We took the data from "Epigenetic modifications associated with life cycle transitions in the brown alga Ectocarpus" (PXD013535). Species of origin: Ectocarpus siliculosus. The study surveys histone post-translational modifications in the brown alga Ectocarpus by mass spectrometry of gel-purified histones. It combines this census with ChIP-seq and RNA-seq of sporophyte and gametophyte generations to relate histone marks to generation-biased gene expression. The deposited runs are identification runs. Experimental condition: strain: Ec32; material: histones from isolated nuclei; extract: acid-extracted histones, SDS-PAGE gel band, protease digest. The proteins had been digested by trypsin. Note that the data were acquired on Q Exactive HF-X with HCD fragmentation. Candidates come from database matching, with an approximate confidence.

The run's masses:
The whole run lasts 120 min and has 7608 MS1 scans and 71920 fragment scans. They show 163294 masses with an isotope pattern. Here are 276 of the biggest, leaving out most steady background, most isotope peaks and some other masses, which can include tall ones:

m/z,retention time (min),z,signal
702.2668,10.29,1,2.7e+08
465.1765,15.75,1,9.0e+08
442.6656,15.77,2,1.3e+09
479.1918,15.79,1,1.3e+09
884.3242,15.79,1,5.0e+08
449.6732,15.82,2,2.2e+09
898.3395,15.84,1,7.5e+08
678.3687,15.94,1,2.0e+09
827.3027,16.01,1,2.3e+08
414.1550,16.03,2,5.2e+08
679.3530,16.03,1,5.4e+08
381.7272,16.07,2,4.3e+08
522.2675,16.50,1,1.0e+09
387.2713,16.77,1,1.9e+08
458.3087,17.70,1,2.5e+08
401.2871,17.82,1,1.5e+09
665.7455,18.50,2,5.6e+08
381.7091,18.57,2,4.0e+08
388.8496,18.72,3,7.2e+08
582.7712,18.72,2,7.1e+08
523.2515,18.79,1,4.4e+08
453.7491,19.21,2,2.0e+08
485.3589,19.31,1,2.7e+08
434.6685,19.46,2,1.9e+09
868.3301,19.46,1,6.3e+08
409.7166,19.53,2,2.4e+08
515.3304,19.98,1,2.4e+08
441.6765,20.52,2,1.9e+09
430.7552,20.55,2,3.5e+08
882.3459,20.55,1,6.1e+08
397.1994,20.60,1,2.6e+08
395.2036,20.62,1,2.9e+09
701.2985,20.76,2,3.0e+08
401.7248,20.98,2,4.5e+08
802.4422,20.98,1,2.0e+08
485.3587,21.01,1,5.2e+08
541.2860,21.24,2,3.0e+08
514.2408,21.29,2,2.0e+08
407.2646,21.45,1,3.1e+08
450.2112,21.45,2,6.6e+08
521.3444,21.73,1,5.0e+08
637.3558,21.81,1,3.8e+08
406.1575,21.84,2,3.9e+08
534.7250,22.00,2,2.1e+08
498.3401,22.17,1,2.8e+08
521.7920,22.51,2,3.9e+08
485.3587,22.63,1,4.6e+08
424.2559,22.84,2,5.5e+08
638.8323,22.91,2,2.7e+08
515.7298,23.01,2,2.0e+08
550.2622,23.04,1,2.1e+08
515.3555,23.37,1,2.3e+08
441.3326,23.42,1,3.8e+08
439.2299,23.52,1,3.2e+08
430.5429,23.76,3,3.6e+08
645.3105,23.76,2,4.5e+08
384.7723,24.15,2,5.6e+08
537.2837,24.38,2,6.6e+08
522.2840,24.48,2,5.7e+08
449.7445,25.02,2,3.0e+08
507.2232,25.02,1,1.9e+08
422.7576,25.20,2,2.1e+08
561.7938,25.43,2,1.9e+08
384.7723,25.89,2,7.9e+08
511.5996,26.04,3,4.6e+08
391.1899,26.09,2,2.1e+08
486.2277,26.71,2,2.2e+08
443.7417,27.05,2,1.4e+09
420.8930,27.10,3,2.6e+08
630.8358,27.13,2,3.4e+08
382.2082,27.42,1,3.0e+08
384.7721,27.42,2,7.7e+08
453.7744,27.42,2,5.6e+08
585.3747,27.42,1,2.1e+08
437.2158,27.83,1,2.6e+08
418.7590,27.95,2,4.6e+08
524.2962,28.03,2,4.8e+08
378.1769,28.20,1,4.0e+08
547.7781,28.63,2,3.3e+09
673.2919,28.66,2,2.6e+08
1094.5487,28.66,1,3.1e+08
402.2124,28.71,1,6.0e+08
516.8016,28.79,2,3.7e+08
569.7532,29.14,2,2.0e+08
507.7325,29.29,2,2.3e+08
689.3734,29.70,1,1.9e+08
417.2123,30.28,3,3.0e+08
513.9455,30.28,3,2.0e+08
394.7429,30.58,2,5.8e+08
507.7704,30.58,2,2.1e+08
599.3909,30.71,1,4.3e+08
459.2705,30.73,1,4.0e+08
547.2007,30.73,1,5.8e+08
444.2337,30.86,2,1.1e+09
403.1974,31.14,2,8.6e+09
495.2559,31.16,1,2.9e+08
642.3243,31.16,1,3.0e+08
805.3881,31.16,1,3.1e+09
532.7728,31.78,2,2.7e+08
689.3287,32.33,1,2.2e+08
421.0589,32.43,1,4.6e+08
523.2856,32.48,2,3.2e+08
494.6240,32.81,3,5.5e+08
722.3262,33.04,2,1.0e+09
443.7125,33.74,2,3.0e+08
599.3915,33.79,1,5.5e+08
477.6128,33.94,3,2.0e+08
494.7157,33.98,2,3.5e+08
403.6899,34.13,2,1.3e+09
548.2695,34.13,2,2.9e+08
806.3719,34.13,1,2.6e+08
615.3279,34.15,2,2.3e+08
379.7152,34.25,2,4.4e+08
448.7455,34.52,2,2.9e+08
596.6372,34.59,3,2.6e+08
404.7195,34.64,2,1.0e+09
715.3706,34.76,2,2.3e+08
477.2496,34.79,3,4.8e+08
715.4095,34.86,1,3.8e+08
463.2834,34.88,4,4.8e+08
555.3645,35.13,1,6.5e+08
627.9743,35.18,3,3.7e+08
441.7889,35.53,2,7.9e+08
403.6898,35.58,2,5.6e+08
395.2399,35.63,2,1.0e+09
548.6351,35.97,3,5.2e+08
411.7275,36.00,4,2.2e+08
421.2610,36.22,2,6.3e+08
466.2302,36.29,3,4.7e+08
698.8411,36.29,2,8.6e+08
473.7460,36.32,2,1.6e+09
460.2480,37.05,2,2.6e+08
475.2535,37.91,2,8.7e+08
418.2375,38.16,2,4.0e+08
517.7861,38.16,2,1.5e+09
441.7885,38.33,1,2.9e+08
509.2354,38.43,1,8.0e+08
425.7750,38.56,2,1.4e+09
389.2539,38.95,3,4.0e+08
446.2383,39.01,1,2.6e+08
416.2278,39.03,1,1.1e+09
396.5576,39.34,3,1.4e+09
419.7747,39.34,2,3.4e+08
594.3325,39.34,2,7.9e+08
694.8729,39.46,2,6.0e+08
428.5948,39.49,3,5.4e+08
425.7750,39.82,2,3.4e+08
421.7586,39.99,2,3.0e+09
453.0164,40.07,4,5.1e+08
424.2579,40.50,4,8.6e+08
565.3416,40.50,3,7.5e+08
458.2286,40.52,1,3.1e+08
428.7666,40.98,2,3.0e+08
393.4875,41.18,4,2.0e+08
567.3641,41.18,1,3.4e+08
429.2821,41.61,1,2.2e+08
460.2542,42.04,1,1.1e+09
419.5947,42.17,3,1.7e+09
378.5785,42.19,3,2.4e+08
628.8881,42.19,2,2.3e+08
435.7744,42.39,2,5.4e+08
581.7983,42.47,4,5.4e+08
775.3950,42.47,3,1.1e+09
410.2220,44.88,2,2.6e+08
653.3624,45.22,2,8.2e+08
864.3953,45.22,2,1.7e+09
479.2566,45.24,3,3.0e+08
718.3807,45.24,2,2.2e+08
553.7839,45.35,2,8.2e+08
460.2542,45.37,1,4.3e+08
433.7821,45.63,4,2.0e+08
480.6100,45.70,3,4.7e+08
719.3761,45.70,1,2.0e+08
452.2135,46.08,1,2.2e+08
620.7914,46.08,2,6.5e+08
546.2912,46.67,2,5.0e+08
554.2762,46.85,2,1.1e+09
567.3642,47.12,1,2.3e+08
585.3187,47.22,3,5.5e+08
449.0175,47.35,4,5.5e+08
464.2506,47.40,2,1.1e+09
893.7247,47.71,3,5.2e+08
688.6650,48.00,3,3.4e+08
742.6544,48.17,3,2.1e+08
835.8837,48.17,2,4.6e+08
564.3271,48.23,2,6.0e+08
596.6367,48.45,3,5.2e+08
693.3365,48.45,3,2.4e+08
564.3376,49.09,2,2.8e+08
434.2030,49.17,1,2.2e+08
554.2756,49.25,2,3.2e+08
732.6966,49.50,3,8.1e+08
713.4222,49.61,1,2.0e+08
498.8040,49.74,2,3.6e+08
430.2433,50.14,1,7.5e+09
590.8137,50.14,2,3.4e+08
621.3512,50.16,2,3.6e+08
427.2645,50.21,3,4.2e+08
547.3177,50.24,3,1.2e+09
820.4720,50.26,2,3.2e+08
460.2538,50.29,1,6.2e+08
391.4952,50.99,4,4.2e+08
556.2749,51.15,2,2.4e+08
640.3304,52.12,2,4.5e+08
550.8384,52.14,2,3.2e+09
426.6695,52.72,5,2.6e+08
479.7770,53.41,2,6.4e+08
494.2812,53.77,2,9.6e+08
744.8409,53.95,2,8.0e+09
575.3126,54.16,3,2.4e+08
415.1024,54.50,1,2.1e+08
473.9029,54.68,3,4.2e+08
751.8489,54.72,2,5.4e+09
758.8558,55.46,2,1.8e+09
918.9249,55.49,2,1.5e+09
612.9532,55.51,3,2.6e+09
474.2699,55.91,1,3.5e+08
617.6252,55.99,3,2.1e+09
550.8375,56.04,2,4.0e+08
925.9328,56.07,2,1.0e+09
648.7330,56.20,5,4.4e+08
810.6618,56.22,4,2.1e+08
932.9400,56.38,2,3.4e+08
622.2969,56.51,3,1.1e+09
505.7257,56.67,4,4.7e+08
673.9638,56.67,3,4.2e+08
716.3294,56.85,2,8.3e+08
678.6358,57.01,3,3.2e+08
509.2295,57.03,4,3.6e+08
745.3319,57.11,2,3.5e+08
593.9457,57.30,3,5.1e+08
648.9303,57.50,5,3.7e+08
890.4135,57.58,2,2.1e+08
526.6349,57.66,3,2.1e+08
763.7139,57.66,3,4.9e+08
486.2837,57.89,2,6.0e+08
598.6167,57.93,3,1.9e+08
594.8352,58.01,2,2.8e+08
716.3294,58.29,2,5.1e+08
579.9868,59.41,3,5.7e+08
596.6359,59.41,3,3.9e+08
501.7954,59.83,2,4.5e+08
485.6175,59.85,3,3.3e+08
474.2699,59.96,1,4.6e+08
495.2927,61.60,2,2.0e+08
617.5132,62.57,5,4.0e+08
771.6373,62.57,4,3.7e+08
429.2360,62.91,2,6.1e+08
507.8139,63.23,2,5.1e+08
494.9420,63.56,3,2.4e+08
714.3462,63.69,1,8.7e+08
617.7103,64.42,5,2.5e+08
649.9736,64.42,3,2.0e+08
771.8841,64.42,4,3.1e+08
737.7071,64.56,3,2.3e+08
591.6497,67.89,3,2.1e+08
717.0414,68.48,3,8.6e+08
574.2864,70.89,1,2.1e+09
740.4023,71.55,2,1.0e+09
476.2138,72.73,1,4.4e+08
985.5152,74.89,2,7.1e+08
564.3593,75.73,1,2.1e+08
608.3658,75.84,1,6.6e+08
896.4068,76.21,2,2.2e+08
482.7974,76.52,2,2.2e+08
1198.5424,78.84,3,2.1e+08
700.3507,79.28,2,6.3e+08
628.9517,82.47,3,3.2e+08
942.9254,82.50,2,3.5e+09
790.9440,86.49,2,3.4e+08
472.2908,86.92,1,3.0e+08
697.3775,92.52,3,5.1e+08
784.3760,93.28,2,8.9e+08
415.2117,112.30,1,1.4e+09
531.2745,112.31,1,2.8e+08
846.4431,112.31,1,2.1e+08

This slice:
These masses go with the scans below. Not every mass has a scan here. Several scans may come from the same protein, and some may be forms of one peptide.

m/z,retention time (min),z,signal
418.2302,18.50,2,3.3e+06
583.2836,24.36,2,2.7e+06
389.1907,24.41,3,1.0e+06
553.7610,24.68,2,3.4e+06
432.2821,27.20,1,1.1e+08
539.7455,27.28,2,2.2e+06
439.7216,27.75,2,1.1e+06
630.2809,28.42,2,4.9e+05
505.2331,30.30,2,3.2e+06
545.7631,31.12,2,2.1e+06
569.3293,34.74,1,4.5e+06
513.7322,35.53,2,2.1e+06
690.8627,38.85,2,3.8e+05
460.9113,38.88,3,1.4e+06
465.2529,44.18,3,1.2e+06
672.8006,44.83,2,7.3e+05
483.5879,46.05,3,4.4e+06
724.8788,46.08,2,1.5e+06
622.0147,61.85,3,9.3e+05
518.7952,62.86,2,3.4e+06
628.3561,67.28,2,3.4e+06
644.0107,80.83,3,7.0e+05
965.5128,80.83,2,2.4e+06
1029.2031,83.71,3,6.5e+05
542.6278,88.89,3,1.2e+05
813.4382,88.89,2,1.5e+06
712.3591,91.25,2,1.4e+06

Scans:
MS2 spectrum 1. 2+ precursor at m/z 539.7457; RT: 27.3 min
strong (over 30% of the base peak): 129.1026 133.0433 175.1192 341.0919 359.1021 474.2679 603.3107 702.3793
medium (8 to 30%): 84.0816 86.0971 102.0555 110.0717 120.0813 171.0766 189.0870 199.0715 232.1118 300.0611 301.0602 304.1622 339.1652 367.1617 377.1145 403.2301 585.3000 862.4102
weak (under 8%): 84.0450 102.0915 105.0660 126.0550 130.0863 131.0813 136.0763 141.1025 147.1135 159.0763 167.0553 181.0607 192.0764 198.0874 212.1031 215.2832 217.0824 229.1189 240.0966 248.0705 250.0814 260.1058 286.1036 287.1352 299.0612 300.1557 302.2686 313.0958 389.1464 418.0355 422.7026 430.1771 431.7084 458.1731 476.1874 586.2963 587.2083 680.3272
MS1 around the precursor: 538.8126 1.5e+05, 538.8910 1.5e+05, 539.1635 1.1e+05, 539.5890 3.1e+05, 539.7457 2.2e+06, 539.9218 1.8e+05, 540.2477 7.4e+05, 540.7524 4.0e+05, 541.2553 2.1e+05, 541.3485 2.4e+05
Best match: ESC[+57.0215]VEAVER (99%)
Protein: LL-diaminopimelate aminotransferase diaminopimelate aminotransferase (DAPAT, D7FJC6)
Peak assignments: y1 = 175.1192, y2 = 304.1622, y3 = 403.2301, y4 = 474.2679, y5 = 603.3107, y6 = 702.3793, y7 = 862.4102, y7²⁺ = 431.7084, b2 = 217.0824, b3 = 377.1145, y2-NH3 = 287.1352, y5-H2O = 585.3000, y7-H2O²⁺ = 422.7026, b2-H2O = 199.0715, b3-H2O = 359.1021, b4-H2O = 458.1731, b5-H2O = 587.2083, a1 = 102.0555, a2 = 189.0870, int. VE = 229.1189, int. C[+57.0215]V-CO = 232.1118, int. SC[+57.0215] = 248.0705, int. C[+57.0215]V = 260.1058, int. VEA = 300.1557, int. C[+57.0215]VE = 389.1464, imm E-H2O = 84.0450, imm C(cam) = 133.0433

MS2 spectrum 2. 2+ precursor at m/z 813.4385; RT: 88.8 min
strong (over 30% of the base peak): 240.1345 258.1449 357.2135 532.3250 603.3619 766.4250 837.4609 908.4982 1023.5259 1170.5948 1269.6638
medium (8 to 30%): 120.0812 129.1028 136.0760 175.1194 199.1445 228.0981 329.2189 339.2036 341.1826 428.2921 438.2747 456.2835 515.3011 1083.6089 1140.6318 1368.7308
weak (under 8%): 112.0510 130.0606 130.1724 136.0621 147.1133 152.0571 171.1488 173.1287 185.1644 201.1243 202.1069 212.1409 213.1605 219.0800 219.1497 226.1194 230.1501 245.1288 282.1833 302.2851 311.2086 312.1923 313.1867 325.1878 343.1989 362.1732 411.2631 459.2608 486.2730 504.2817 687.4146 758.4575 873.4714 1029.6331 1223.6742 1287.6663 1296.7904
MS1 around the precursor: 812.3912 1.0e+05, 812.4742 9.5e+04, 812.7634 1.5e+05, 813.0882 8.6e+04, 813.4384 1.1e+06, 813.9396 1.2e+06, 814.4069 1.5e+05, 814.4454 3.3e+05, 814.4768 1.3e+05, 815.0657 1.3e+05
Best match: GSIVVFDAAYAPFIR (99%)
Protein: LL-diaminopimelate aminotransferase diaminopimelate aminotransferase (DAPAT, D7FJC6)
Peak assignments: y1 = 175.1194, y4 = 532.3250, y6 = 766.4250, y7 = 837.4609, y8 = 908.4982, y10 = 1170.5948, y11 = 1269.6638, y12 = 1368.7308, b3 = 258.1449, b4 = 357.2135, b5 = 456.2835, y4-NH3 = 515.3011, b3-H2O = 240.1345, b4-H2O = 339.2036, b5-H2O = 438.2747, a3 = 230.1501, a4 = 329.2189, int. VV-CO = 171.1488, int. SI-CO = 173.1287, int. IV-CO = 185.1644, int. VV = 199.1445, int. SI = 201.1243, int. IV = 213.1605, int. PF = 245.1288, int. VFD = 362.1732, imm F = 120.0812, imm Y = 136.0760

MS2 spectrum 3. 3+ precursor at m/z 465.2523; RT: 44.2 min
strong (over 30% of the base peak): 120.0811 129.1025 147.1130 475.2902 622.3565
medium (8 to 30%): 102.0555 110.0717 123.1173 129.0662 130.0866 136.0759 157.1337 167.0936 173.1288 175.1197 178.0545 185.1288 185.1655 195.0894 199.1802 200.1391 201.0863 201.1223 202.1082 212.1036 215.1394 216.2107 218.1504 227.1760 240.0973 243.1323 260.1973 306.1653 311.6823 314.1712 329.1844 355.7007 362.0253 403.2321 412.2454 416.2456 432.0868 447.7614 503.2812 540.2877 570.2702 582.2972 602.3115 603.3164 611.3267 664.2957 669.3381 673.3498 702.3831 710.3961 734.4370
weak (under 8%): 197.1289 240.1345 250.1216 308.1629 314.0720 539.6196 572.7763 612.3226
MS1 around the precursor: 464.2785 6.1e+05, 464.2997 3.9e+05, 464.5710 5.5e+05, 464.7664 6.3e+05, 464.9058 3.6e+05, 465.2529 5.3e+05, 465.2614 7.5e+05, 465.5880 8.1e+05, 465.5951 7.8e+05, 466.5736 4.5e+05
Best match: EQLEALVAHANAK (99%)
Protein: LL-diaminopimelate aminotransferase diaminopimelate aminotransferase (DAPAT, D7FJC6)
Peak assignments: y1 = 147.1130, y2 = 218.1504, y4 = 403.2321, y5 = 540.2877, y6 = 611.3267, y6²⁺ = 306.1653, y7 = 710.3961, y7²⁺ = 355.7007, y8²⁺ = 412.2454, y9²⁺ = 447.7614, y1-H2O = 129.1025, y1-NH3 = 130.0866, y2-H2O = 200.1391, y2-NH3 = 201.1223, y10-H2O²⁺ = 503.2812, b2-H2O = 240.0973, a1 = 102.0555, int. LEA = 314.1712, imm H = 110.0717

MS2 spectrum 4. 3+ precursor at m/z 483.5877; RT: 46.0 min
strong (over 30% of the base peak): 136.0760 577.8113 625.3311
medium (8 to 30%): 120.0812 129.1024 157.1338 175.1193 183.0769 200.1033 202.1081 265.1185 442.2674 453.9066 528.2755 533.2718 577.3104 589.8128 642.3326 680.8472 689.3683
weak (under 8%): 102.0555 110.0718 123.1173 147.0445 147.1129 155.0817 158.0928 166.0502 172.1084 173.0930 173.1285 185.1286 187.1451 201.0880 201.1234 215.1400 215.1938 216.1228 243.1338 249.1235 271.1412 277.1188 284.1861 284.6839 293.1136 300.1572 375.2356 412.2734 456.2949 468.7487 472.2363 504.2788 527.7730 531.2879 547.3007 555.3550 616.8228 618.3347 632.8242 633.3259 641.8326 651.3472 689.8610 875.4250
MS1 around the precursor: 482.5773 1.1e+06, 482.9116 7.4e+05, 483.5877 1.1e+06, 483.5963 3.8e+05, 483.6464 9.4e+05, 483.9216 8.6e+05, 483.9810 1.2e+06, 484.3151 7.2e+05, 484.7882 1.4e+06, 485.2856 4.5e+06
Best match: AQALEREFELSR (99%)
Protein: PX domain-containing protein (Esi_0055_0104, D7G4B6)
Peak assignments: y1 = 175.1193, y3 = 375.2356, y4 = 504.2788, y5 = 651.3472, y7²⁺ = 468.7487, y8²⁺ = 533.2718, y9²⁺ = 589.8128, y10²⁺ = 625.3311, b2 = 200.1033, b3 = 271.1412, y1-NH3 = 158.0928, y10-NH3²⁺ = 616.8228, y11-NH3²⁺ = 680.8472, b2-NH3 = 183.0769, a2 = 172.1084, int. AL-CO = 157.1338, int. LS-CO = 173.1285, int. AL = 185.1286, int. LS = 201.1234, int. LE-CO = 215.1400, int. LE = 243.1338, int. EF-CO = 249.1235, int. EF = 277.1188, int. LERE = 528.2755, imm E = 102.0555, imm F = 120.0812

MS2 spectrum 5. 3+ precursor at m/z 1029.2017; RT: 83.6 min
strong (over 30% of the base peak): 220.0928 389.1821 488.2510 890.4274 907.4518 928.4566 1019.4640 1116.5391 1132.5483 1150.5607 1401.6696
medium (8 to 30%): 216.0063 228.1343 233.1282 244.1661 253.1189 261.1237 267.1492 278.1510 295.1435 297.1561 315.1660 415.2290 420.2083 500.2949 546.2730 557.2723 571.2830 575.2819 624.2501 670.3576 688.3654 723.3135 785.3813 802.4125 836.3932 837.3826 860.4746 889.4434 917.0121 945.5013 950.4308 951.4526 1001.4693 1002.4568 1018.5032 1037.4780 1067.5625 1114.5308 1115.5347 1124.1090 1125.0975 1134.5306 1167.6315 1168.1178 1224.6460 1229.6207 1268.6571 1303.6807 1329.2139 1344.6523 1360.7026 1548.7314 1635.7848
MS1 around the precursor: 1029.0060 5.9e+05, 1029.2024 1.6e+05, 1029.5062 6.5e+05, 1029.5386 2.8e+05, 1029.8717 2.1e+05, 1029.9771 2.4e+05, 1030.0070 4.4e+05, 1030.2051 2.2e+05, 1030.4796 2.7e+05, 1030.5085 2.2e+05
Best match: unknown

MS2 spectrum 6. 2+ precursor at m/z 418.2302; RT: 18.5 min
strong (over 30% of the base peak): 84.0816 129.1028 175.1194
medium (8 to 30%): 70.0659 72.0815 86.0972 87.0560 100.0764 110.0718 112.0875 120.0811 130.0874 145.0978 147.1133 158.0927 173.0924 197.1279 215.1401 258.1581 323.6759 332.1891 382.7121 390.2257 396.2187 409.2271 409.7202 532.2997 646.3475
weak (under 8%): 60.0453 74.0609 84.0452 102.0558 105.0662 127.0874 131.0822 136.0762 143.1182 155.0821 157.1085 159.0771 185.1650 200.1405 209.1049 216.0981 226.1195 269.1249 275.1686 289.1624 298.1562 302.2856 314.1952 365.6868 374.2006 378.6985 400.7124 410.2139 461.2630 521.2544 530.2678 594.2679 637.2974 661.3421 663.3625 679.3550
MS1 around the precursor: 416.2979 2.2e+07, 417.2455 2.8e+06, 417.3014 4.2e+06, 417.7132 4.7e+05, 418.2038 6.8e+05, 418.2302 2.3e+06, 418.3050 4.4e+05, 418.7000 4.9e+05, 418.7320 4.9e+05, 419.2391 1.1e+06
Best match: ATNAFRR (70%); else another sequence or form (30%)
Protein: PX domain-containing protein (Esi_0055_0104, D7G4B6), if the peptide is right
Peak assignments: y1 = 175.1194, y4²⁺ = 275.1686, y5²⁺ = 332.1891, y6²⁺ = 382.7121, b2 = 173.0924, b6 = 661.3421, y1-H2O = 157.1085, y1-NH3 = 158.0927, y2-NH3 = 314.1952, y3-NH3 = 461.2630, y4-NH3 = 532.2997, y5-NH3 = 646.3475, y5-NH3²⁺ = 323.6759, y6-NH3²⁺ = 374.2006, b2-H2O = 155.0821, b3-H2O = 269.1249, a2 = 145.0978, precursor-H2O²⁺ = 409.2271, precursor-NH3²⁺ = 409.7202, int. TN = 216.0981, imm T = 74.0609, imm N = 87.0560, imm R-NH3 = 112.0875, imm F = 120.0811

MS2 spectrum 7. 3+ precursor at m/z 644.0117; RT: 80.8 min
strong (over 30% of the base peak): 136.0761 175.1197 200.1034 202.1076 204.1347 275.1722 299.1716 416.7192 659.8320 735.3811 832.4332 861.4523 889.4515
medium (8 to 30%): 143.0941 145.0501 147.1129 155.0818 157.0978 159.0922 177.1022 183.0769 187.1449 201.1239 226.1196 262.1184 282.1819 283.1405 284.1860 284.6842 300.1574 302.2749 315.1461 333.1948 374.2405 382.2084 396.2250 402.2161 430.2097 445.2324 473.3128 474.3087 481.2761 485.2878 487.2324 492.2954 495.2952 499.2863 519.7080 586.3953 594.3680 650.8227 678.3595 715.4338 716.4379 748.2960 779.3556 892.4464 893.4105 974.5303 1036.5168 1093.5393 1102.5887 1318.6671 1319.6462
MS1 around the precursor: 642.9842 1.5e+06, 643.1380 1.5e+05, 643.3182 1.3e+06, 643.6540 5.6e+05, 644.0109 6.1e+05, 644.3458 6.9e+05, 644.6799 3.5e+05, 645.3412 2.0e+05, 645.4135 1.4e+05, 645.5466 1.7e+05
Best match: AQVVTIPGAGFGPGGEGFLR (99%)
Protein: LL-diaminopimelate aminotransferase diaminopimelate aminotransferase (DAPAT, D7FJC6)
Peak assignments: y1 = 175.1197, y4 = 492.2954, y6 = 678.3595, y7 = 735.3811, y8 = 832.4332, y8²⁺ = 416.7192, y9 = 889.4515, y9²⁺ = 445.2324, y10 = 1036.5168, y11 = 1093.5393, y14 = 1318.6671, y14²⁺ = 659.8320, b2 = 200.1034, b3 = 299.1716, b5 = 499.2863, y14-H2O²⁺ = 650.8227, b2-NH3 = 183.0769, b5-H2O = 481.2761, b6-H2O = 594.3680, int. PG = 155.0818, int. VT = 201.1239, int. PGA = 226.1196, int. GFG = 262.1184, int. PGAG = 283.1405, int. PGAGF = 430.2097, int. PGAGFG = 487.2324

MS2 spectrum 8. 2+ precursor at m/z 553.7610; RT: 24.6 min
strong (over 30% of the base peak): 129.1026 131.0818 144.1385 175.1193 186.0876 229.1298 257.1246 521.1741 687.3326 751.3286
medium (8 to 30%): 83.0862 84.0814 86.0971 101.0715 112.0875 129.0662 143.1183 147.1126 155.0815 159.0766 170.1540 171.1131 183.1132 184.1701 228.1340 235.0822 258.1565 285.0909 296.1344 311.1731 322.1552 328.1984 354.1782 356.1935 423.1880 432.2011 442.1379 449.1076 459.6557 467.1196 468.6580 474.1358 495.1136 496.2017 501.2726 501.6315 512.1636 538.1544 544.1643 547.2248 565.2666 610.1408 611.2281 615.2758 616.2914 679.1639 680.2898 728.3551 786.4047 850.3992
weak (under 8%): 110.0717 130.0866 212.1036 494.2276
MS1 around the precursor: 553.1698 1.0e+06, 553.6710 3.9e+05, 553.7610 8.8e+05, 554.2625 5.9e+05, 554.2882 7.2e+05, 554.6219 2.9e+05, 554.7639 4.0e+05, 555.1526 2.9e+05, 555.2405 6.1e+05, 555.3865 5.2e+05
Best match: GAGAVADAAM[+15.9949]EK (99%)
Protein: PX domain-containing protein (Esi_0055_0104, D7G4B6)
Peak assignments: y1 = 147.1126, y3 = 423.1880, y4 = 494.2276, y5 = 565.2666, y6 = 680.2898, y7 = 751.3286, y8 = 850.3992, b2 = 129.0662, b3 = 186.0876, b4 = 257.1246, b5 = 356.1935, y1-H2O = 129.1026, y1-NH3 = 130.0866, y6-CH4SO = 616.2914, y7-CH4SO = 687.3326, y8-CH4SO = 786.4047, a2 = 101.0715, a4 = 229.1298, a5 = 328.1984, int. GAV = 228.1340, imm K-NH3 = 84.0814

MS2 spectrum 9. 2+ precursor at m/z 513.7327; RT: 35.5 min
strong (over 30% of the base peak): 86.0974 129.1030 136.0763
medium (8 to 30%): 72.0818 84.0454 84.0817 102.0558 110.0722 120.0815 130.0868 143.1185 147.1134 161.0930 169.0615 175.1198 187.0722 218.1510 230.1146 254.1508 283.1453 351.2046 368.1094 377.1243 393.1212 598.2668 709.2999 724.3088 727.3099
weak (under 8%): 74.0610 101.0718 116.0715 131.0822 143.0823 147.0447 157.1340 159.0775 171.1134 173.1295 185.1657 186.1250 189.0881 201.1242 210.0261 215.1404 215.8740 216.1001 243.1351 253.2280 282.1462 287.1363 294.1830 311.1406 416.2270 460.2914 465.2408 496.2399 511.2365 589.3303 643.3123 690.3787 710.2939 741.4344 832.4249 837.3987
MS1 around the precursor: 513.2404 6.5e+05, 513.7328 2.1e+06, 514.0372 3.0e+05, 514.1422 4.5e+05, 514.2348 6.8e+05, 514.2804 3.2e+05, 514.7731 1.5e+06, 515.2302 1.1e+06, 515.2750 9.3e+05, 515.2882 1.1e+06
Best match: EGIESC[+57.0215]GFK (99%)
Protein: LL-diaminopimelate aminotransferase diaminopimelate aminotransferase (DAPAT, D7FJC6)
Peak assignments: y1 = 147.1134, y2 = 294.1830, y3 = 351.2046, y4 = 511.2365, y5 = 598.2668, y6 = 727.3099, b2 = 187.0722, y1-H2O = 129.1030, y1-NH3 = 130.0868, y6-H2O = 709.2999, b2-H2O = 169.0615, b3-H2O = 282.1462, a1 = 102.0558, a2 = 159.0775, imm E-H2O = 84.0454, imm K-NH3 = 84.0817, imm L/I = 86.0974, imm F = 120.0815

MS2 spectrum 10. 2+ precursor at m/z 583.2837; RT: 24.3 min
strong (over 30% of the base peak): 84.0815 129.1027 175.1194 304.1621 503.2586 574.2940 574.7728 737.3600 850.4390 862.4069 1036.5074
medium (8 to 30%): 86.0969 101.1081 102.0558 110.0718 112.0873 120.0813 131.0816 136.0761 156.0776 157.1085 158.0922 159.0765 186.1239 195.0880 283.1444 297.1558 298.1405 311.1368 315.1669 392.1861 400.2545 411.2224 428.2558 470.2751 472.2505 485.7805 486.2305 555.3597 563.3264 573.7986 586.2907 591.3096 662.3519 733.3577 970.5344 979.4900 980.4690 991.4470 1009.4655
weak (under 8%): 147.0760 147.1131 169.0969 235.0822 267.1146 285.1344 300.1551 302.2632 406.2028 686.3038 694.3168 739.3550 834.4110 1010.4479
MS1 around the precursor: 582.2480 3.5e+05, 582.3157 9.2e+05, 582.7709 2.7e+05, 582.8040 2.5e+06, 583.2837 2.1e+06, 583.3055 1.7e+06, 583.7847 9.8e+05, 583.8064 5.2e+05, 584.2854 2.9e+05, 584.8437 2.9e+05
Best match: RSVENFEER (99%)
Protein: PX domain-containing protein (Esi_0055_0104, D7G4B6)
Peak assignments: y1 = 175.1194, y2 = 304.1621, y5 = 694.3168, y8 = 1009.4655, b4 = 472.2505, b5 = 586.2907, b6 = 733.3577, b7 = 862.4069, b8 = 991.4470, y1-H2O = 157.1085, y1-NH3 = 158.0922, b5-NH3²⁺ = 285.1344, a7 = 834.4110, precursor-NH3²⁺ = 574.7728, imm E = 102.0558, imm R-NH3 = 112.0873, imm F = 120.0813
Likely interfering peptide: KGELYAPGSSR (2+), giving b2 = 186.1239, b3 = 315.1669, y4 = 406.2028, y5 = 503.2586, y6 = 574.2940, b6 = 662.3519, y7 = 737.3600, y8 = 850.4390, y9 = 979.4900, y10 = 1036.5074

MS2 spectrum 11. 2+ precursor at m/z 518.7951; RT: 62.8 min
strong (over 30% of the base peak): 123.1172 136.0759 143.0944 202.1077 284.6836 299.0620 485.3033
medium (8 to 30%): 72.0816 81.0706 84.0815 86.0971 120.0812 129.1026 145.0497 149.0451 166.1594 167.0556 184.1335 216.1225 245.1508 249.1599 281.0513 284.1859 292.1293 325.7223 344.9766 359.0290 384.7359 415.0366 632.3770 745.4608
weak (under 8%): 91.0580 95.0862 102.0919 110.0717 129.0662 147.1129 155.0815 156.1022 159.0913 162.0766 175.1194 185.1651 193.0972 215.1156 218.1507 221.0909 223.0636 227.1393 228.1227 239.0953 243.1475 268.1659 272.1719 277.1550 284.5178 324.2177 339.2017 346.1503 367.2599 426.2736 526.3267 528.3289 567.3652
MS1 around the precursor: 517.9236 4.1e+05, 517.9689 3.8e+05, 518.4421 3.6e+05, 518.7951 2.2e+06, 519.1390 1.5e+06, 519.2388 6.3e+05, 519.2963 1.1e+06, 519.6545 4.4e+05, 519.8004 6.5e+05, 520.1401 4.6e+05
Best match: AGYLFPGIAK (99%)
Protein: LL-diaminopimelate aminotransferase diaminopimelate aminotransferase (DAPAT, D7FJC6)
Peak assignments: y1 = 147.1129, y2 = 218.1507, y5 = 485.3033, y6 = 632.3770, y7 = 745.4608, b2 = 129.0662, b3 = 292.1293, y1-H2O = 129.1026, int. PGI = 268.1659, int. PGIA = 339.2017, imm K-NH3 = 84.0815, imm L/I = 86.0971, imm F = 120.0812, imm Y = 136.0759

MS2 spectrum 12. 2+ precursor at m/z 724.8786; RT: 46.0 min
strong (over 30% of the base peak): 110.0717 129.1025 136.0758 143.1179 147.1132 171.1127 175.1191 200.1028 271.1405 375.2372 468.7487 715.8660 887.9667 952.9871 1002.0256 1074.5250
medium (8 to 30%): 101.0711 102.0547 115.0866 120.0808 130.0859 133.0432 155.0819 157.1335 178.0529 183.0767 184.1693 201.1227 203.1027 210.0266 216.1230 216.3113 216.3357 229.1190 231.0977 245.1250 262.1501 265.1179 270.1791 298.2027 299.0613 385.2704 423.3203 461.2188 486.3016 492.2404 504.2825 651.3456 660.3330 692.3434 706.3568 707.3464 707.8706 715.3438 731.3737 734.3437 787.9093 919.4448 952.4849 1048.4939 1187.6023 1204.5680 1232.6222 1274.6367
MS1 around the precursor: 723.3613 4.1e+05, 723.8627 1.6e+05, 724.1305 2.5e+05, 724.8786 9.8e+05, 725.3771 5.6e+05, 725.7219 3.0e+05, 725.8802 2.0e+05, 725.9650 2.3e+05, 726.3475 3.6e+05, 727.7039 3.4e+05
Same neutral mass as scan 4, in a different charge state and at about the same time. The peaks in common include that scan's b2, b3, y1, y3, y4, y5 and y7²⁺.
Best match: AQALEREFELSR (99%)
Protein: PX domain-containing protein (Esi_0055_0104, D7G4B6)
Peak assignments: y1 = 175.1191, y2 = 262.1501, y3 = 375.2372, y4 = 504.2825, y5 = 651.3456, y7²⁺ = 468.7487, b2 = 200.1028, b3 = 271.1405, b9 = 1074.5250, b10 = 1187.6023, b11 = 1274.6367, y2-NH3 = 245.1250, y10-NH3 = 1232.6222, b2-NH3 = 183.0767, imm Q = 101.0711, imm E = 102.0547, imm F = 120.0808

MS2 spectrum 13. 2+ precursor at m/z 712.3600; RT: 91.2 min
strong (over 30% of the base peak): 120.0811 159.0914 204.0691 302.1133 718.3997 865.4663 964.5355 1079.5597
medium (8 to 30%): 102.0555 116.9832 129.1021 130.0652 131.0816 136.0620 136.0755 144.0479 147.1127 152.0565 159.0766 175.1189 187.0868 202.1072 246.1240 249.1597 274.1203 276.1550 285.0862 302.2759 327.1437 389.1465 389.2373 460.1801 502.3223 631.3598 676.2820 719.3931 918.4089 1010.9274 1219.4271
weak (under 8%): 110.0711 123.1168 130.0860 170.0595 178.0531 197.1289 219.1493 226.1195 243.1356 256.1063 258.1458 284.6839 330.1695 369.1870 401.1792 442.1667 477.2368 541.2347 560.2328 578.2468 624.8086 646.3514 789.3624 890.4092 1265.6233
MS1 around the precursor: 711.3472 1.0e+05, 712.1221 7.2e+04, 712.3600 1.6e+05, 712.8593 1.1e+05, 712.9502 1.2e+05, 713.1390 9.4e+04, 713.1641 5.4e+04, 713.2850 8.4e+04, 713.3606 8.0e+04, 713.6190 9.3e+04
Best match: ASWDVFSEILEK (99%)
Protein: LL-diaminopimelate aminotransferase diaminopimelate aminotransferase (DAPAT, D7FJC6)
Peak assignments: y1 = 147.1127, y2 = 276.1550, y3 = 389.2373, y4 = 502.3223, y5 = 631.3598, y6 = 718.3997, y7 = 865.4663, y8 = 964.5355, y9 = 1079.5597, y10 = 1265.6233, b2 = 159.0766, b4 = 460.1801, y1-H2O = 129.1021, y1-NH3 = 130.0860, y2-H2O = 258.1458, y10-NH3²⁺ = 624.8086, b3-H2O = 327.1437, b4-H2O = 442.1667, b5-H2O = 541.2347, a2 = 131.0816, int. EI = 243.1356, int. SW-CO = 246.1240, int. SW-H2O = 256.1063, int. SW = 274.1203, int. WD = 302.1133, int. SWD = 389.1465, int. WDV = 401.1792, int. FSEI = 477.2368, imm E = 102.0555, imm F = 120.0811, imm W = 159.0914

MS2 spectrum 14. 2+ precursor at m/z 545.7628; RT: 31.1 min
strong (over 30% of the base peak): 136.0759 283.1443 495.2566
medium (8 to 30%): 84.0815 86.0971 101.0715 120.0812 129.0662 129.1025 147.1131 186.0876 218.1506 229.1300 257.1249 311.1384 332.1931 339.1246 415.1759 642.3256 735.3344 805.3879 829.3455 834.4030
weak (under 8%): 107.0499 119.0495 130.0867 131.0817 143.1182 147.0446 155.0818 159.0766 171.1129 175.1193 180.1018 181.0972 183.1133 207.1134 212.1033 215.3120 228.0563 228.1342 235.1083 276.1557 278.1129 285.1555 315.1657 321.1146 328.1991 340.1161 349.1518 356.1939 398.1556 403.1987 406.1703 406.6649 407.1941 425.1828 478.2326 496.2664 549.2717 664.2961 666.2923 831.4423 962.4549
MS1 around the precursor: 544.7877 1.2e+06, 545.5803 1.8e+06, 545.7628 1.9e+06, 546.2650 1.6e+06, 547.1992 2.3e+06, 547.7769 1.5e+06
Compared with scan 8, this peptide measures about 16.00 Da lighter. Shared peaks include scan 8's b2, b3, b4, b5 and y1. Shifted by that mass: scan 8's y3 to 407.1941, y4 to 478.2326, y5 to 549.2717, y6 to 664.2961, y7 to 735.3344.
Best match: GAGAVADAAMEK (99%)
Protein: PX domain-containing protein (Esi_0055_0104, D7G4B6)
Peak assignments: y1 = 147.1131, y2 = 276.1557, y3 = 407.1941, y4 = 478.2326, y5 = 549.2717, y6 = 664.2961, y7 = 735.3344, y8 = 834.4030, y10 = 962.4549, b2 = 129.0662, b3 = 186.0876, b4 = 257.1249, b5 = 356.1939, y1-H2O = 129.1025, y1-NH3 = 130.0867, a2 = 101.0715, a4 = 229.1300, a5 = 328.1991, int. GAV = 228.1342, imm K-NH3 = 84.0815

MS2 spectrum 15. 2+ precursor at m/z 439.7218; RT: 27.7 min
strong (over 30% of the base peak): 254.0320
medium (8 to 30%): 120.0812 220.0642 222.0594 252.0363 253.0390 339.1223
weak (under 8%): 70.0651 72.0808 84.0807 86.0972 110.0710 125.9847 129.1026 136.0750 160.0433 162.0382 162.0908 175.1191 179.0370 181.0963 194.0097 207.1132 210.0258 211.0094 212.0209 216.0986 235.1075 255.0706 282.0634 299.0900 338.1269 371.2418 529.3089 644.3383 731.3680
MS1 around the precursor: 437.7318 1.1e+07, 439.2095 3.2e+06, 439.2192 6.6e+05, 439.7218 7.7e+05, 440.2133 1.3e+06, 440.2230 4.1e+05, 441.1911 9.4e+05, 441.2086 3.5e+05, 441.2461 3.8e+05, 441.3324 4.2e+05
Best match: FSDGTPVR (99%)
Protein: LL-diaminopimelate aminotransferase diaminopimelate aminotransferase (DAPAT, D7FJC6)
Peak assignments: y1 = 175.1191, y3 = 371.2418, y5 = 529.3089, y6 = 644.3383, y7 = 731.3680, b2 = 235.1075, a2 = 207.1132, imm P = 70.0651, imm V = 72.0808, imm F = 120.0812

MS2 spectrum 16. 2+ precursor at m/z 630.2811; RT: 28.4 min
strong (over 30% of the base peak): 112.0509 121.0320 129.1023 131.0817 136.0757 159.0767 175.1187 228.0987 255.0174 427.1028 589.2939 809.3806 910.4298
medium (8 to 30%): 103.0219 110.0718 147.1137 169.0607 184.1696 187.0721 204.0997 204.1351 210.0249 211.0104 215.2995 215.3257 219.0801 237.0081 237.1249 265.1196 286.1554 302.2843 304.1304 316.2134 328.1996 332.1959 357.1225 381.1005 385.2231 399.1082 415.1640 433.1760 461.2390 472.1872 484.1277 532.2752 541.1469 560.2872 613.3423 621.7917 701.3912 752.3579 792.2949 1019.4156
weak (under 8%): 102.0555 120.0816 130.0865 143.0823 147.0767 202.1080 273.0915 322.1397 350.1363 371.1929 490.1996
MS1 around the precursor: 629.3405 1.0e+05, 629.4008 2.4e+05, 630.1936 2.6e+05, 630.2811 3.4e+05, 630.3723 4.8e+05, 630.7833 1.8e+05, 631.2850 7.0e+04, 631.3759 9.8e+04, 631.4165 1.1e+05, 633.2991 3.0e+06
Best match: EGYTGYGAEQGK (99%)
Protein: LL-diaminopimelate aminotransferase diaminopimelate aminotransferase (DAPAT, D7FJC6)
Peak assignments: y1 = 147.1137, y2 = 204.1351, y3 = 332.1959, y4 = 461.2390, y5 = 532.2752, y6 = 589.2939, y7 = 752.3579, y8 = 809.3806, y9 = 910.4298, b2 = 187.0721, b3 = 350.1363, y1-H2O = 129.1023, y1-NH3 = 130.0865, b2-H2O = 169.0607, b4-H2O = 433.1760, b5-H2O = 490.1996, a1 = 102.0555, a2 = 159.0767, a3 = 322.1397, imm Y = 136.0757

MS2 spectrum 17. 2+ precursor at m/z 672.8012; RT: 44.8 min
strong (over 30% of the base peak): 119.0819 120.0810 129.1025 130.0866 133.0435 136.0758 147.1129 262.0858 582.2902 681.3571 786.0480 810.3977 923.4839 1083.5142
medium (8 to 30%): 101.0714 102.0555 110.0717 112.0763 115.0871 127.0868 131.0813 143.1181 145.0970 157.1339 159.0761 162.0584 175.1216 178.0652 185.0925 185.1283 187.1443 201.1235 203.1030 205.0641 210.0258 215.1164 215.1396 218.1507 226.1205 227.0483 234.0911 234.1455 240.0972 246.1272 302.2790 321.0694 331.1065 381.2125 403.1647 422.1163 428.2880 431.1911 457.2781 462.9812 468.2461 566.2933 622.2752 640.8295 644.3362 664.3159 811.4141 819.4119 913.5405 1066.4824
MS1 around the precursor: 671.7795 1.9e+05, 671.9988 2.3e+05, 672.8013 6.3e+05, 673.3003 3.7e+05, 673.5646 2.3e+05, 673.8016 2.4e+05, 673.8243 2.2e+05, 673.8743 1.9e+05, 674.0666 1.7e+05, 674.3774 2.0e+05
Best match: TC[+57.0215]C[+57.0215]IEVNSFSK (99%)
Protein: LL-diaminopimelate aminotransferase diaminopimelate aminotransferase (DAPAT, D7FJC6)
Peak assignments: y1 = 147.1129, y2 = 234.1455, y3 = 381.2125, y4 = 468.2461, y5 = 582.2902, y6 = 681.3571, y7 = 810.3977, y8 = 923.4839, y9 = 1083.5142, y10²⁺ = 622.2752, b2 = 262.0858, b3 = 422.1163, y1-H2O = 129.1025, y1-NH3 = 130.0866, y9-NH3 = 1066.4824, a2 = 234.0911, int. C[+57.0215]IE = 403.1647, imm E = 102.0555, imm F = 120.0810, imm C(cam) = 133.0435

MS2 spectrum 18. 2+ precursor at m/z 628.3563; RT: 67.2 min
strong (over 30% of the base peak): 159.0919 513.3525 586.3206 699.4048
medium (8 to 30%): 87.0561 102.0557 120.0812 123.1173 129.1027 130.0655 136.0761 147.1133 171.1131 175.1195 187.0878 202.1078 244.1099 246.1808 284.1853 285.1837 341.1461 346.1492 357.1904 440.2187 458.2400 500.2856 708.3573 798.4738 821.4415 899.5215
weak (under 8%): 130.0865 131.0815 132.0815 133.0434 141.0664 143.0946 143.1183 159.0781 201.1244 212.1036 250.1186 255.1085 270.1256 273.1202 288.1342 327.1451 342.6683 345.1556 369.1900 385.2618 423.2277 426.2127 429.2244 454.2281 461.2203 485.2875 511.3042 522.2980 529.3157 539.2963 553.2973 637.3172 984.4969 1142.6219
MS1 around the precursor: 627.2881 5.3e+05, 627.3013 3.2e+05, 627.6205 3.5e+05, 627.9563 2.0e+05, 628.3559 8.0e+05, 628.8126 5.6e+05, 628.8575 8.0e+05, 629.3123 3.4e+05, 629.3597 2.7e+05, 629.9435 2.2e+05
Best match: LGWTVIPNEVK (99%)
Protein: LL-diaminopimelate aminotransferase diaminopimelate aminotransferase (DAPAT, D7FJC6)
Peak assignments: y1 = 147.1133, y2 = 246.1808, y5 = 586.3206, y6 = 699.4048, y7 = 798.4738, y8 = 899.5215, y10 = 1142.6219, b2 = 171.1131, b3 = 357.1904, b4 = 458.2400, y1-H2O = 129.1027, y1-NH3 = 130.0865, b5-H2O = 539.2963, a2 = 143.1183, int. TV = 201.1244, int. PN = 212.1036, int. GW = 244.1099, int. WT-H2O = 270.1256, int. WT = 288.1342, int. GWT-H2O = 327.1451, int. PNE = 341.1461, int. GWT = 345.1556, int. IPNE = 454.2281, int. WTVI = 500.2856, imm N = 87.0561, imm E = 102.0557, imm W = 159.0919

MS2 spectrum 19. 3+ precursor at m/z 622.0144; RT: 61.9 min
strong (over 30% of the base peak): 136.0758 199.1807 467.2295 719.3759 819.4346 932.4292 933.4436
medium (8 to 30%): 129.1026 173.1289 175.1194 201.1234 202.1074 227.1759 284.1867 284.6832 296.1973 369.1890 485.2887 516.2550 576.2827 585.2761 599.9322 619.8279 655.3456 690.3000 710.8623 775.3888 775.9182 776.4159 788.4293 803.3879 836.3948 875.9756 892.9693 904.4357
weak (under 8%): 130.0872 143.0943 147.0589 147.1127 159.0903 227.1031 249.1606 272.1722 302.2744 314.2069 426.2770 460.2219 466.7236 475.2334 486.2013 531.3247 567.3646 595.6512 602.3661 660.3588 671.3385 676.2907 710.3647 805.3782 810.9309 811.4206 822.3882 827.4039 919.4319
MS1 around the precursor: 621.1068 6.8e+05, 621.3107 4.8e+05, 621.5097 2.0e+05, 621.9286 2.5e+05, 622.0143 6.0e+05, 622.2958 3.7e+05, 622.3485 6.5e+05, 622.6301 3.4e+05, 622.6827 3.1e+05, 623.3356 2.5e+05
Best match: LLSIQASYVELGTGTRR (90%)
Protein: PX domain-containing protein (Esi_0055_0104, D7G4B6)
Peak assignments: y1 = 175.1194, y11²⁺ = 619.8279, y12²⁺ = 655.3456, y13²⁺ = 719.3759, y14²⁺ = 775.9182, y15²⁺ = 819.4346, y16²⁺ = 875.9756, b2 = 227.1759, b3 = 314.2069, y13-H2O²⁺ = 710.3647, y13-NH3²⁺ = 710.8623, b3-H2O = 296.1973, a2 = 199.1807, imm Y = 136.0758, y14²⁺+i = 776.4159

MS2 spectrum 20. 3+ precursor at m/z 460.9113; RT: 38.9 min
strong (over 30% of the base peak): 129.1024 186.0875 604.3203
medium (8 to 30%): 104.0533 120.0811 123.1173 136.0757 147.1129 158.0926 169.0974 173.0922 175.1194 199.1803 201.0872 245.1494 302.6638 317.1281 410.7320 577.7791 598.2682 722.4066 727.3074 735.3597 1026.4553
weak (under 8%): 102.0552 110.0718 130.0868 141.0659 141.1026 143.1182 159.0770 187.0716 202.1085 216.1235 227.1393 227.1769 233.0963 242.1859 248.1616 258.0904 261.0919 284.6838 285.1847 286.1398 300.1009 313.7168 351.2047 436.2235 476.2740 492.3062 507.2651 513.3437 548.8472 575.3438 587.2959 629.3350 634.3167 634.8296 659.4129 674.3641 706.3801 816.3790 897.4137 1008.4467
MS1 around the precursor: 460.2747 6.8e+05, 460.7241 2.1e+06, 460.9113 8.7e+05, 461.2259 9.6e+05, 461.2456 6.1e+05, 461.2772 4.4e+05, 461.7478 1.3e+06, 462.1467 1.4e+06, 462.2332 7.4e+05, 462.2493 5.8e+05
Relative to scan 9, this peptide measures about 354.26 Da heavier. Shared peaks include that scan's y1, y3, y5 and y6.
Best match: ILKEGIESC[+57.0215]GFK (99%)
Protein: LL-diaminopimelate aminotransferase diaminopimelate aminotransferase (DAPAT, D7FJC6)
Peak assignments: y1 = 147.1129, y3 = 351.2047, y5 = 598.2682, y6 = 727.3074, y8 = 897.4137, y9 = 1026.4553, y10²⁺ = 577.7791, y11²⁺ = 634.3167, b2 = 227.1769, y1-H2O = 129.1024, y1-NH3 = 130.0868, y9-H2O = 1008.4467, a2 = 199.1803, imm E = 102.0552, imm F = 120.0811
Likely interfering peptide: NAMPAFGGR (2+), giving y1 = 175.1194, b2 = 186.0875, b3 = 317.1281, y5 = 507.2651, y6 = 604.3203, y7 = 735.3597

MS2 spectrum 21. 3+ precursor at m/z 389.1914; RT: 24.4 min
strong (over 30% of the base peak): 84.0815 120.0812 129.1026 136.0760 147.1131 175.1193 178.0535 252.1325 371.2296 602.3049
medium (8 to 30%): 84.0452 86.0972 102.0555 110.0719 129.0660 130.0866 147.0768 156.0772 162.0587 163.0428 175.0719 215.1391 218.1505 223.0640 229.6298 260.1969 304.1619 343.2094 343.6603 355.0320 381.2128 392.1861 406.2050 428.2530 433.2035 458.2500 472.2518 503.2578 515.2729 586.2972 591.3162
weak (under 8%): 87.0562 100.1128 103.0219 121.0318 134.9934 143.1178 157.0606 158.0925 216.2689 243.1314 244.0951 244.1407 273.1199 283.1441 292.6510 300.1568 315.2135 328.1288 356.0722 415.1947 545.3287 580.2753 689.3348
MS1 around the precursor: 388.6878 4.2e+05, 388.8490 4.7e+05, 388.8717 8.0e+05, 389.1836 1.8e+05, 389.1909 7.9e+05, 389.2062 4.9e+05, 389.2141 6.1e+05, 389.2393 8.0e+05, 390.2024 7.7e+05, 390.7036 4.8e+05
The same neutral mass as scan 10, in a different charge state and at about the same time. The peaks in common include that scan's b4, b5, y1 and y2.
Best match: RSVENFEER (99%)
Protein: PX domain-containing protein (Esi_0055_0104, D7G4B6)
Peak assignments: y1 = 175.1193, y2 = 304.1619, y3 = 433.2035, y4 = 580.2753, b2 = 244.1407, b3 = 343.2094, b4 = 472.2518, b5 = 586.2972, y1-NH3 = 158.0925, y3-H2O = 415.1947, a3 = 315.2135, imm E-H2O = 84.0452, imm N = 87.0562, imm E = 102.0555, imm F = 120.0812
Likely interfering peptide: SSSGPWR (2+), giving b2 = 175.0719, y3 = 458.2500, y4 = 515.2729, y5 = 602.3049, y6 = 689.3348

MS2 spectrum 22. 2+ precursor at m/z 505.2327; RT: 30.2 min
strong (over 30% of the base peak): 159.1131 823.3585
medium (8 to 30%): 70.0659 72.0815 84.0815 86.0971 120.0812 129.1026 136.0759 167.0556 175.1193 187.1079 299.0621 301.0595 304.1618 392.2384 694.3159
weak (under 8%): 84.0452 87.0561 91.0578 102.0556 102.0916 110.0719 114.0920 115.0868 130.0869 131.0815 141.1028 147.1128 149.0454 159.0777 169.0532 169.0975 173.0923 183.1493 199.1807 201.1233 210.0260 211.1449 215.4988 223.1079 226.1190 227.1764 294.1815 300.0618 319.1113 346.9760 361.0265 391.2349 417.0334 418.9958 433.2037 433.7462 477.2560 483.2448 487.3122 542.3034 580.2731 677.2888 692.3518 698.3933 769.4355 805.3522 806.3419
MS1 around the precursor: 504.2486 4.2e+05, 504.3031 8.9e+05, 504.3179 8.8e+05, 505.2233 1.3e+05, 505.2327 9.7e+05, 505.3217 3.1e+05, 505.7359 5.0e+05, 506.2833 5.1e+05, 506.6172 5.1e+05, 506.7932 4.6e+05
Compared with scan 21, the neutral mass is about 156.10 Da lighter. Shared peaks include that scan's y1, y2, y3 and y4. Shifted by that mass: scan 21's b3 to 187.1079 (b2 here).
Best match: SVENFEER (99%)
Protein: PX domain-containing protein (Esi_0055_0104, D7G4B6)
Peak assignments: y1 = 175.1193, y2 = 304.1618, y3 = 433.2037, y4 = 580.2731, y5 = 694.3159, y6 = 823.3585, b2 = 187.1079, y5-NH3 = 677.2888, y6-H2O = 805.3522, b2-H2O = 169.0975, a2 = 159.1131, imm V = 72.0815, imm E-H2O = 84.0452, imm N = 87.0561, imm E = 102.0556, imm F = 120.0812

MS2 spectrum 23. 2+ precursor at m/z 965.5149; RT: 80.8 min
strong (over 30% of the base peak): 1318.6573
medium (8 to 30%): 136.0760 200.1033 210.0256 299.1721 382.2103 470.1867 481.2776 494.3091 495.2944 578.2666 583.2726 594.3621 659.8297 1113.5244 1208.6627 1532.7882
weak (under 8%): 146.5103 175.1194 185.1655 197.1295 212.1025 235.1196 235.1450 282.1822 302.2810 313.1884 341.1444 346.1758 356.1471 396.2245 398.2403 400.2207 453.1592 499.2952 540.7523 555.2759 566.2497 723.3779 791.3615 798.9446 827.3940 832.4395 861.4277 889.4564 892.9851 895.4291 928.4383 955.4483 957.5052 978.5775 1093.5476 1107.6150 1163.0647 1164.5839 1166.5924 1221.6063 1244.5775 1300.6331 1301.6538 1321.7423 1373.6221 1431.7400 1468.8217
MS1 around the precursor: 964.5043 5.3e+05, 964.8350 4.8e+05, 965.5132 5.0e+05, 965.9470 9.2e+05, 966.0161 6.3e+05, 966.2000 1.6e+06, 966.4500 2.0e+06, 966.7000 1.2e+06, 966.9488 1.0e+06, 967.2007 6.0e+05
Same neutral mass as scan 7, at another charge and at about the same time. Recurring here: that scan's b2, b3, y1, y8, y9, y11, y14 and y14²⁺.
Best match: AQVVTIPGAGFGPGGEGFLR (99%)
Protein: LL-diaminopimelate aminotransferase diaminopimelate aminotransferase (DAPAT, D7FJC6)
Peak assignments: y1 = 175.1194, y8 = 832.4395, y9 = 889.4564, y11 = 1093.5476, y12 = 1164.5839, y13 = 1221.6063, y14 = 1318.6573, y14²⁺ = 659.8297, y15 = 1431.7400, y16 = 1532.7882, b2 = 200.1033, b3 = 299.1721, b4 = 398.2403, b5-H2O = 481.2776, b6-H2O = 594.3621, int. GPG = 212.1025, int. PGGE = 341.1444

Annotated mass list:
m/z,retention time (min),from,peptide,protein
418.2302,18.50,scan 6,ATNAFRR (uncertain),"PX domain-containing protein (D7G4B6), if the peptide is right"
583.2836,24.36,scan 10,RSVENFEER,PX domain-containing protein (D7G4B6)
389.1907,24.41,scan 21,RSVENFEER,PX domain-containing protein (D7G4B6)
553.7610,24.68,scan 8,GAGAVADAAM[+15.9949]EK,PX domain-containing protein (D7G4B6)
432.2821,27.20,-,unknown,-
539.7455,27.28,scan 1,ESC[+57.0215]VEAVER,DAPAT
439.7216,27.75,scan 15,FSDGTPVR,DAPAT
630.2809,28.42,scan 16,EGYTGYGAEQGK,DAPAT
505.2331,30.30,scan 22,SVENFEER,PX domain-containing protein (D7G4B6)
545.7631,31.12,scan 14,GAGAVADAAMEK,PX domain-containing protein (D7G4B6)
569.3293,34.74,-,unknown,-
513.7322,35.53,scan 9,EGIESC[+57.0215]GFK,DAPAT
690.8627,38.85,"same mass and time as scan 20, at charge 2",ILKEGIESC[+57.0215]GFK,DAPAT
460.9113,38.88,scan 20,ILKEGIESC[+57.0215]GFK,DAPAT
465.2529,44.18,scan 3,EQLEALVAHANAK,DAPAT
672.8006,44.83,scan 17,TC[+57.0215]C[+57.0215]IEVNSFSK,DAPAT
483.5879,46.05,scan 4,AQALEREFELSR,PX domain-containing protein (D7G4B6)
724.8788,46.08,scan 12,AQALEREFELSR,PX domain-containing protein (D7G4B6)
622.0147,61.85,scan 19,LLSIQASYVELGTGTRR,PX domain-containing protein (D7G4B6)
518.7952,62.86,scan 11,AGYLFPGIAK,DAPAT
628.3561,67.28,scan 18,LGWTVIPNEVK,DAPAT
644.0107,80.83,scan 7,AQVVTIPGAGFGPGGEGFLR,DAPAT
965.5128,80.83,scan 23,AQVVTIPGAGFGPGGEGFLR,DAPAT
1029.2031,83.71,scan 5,unknown,-
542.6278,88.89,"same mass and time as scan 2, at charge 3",GSIVVFDAAYAPFIR,DAPAT
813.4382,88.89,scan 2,GSIVVFDAAYAPFIR,DAPAT
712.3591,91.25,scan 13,ASWDVFSEILEK,DAPAT

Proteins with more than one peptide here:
- Scans 1, 2, 3, 7, 9, 11, 13, 15, 16, 17, 18, 20 and 23: 12 peptides of LL-diaminopimelate aminotransferase diaminopimelate aminotransferase (DAPAT, D7FJC6). These scans cover residues 76-85, 131-142, 259-286, 302-312, 321-339, 386-397, 415-446 and 454-462 of its 468 residues.
- Scans 4, 8, 10, 12, 14, 19, 21 and 22: 5 peptides of PX domain-containing protein (Esi_0055_0104, D7G4B6). These scans cover residues 40-56, 220-243 and 337-345 of its 360 residues. Scan 6 may belong here too.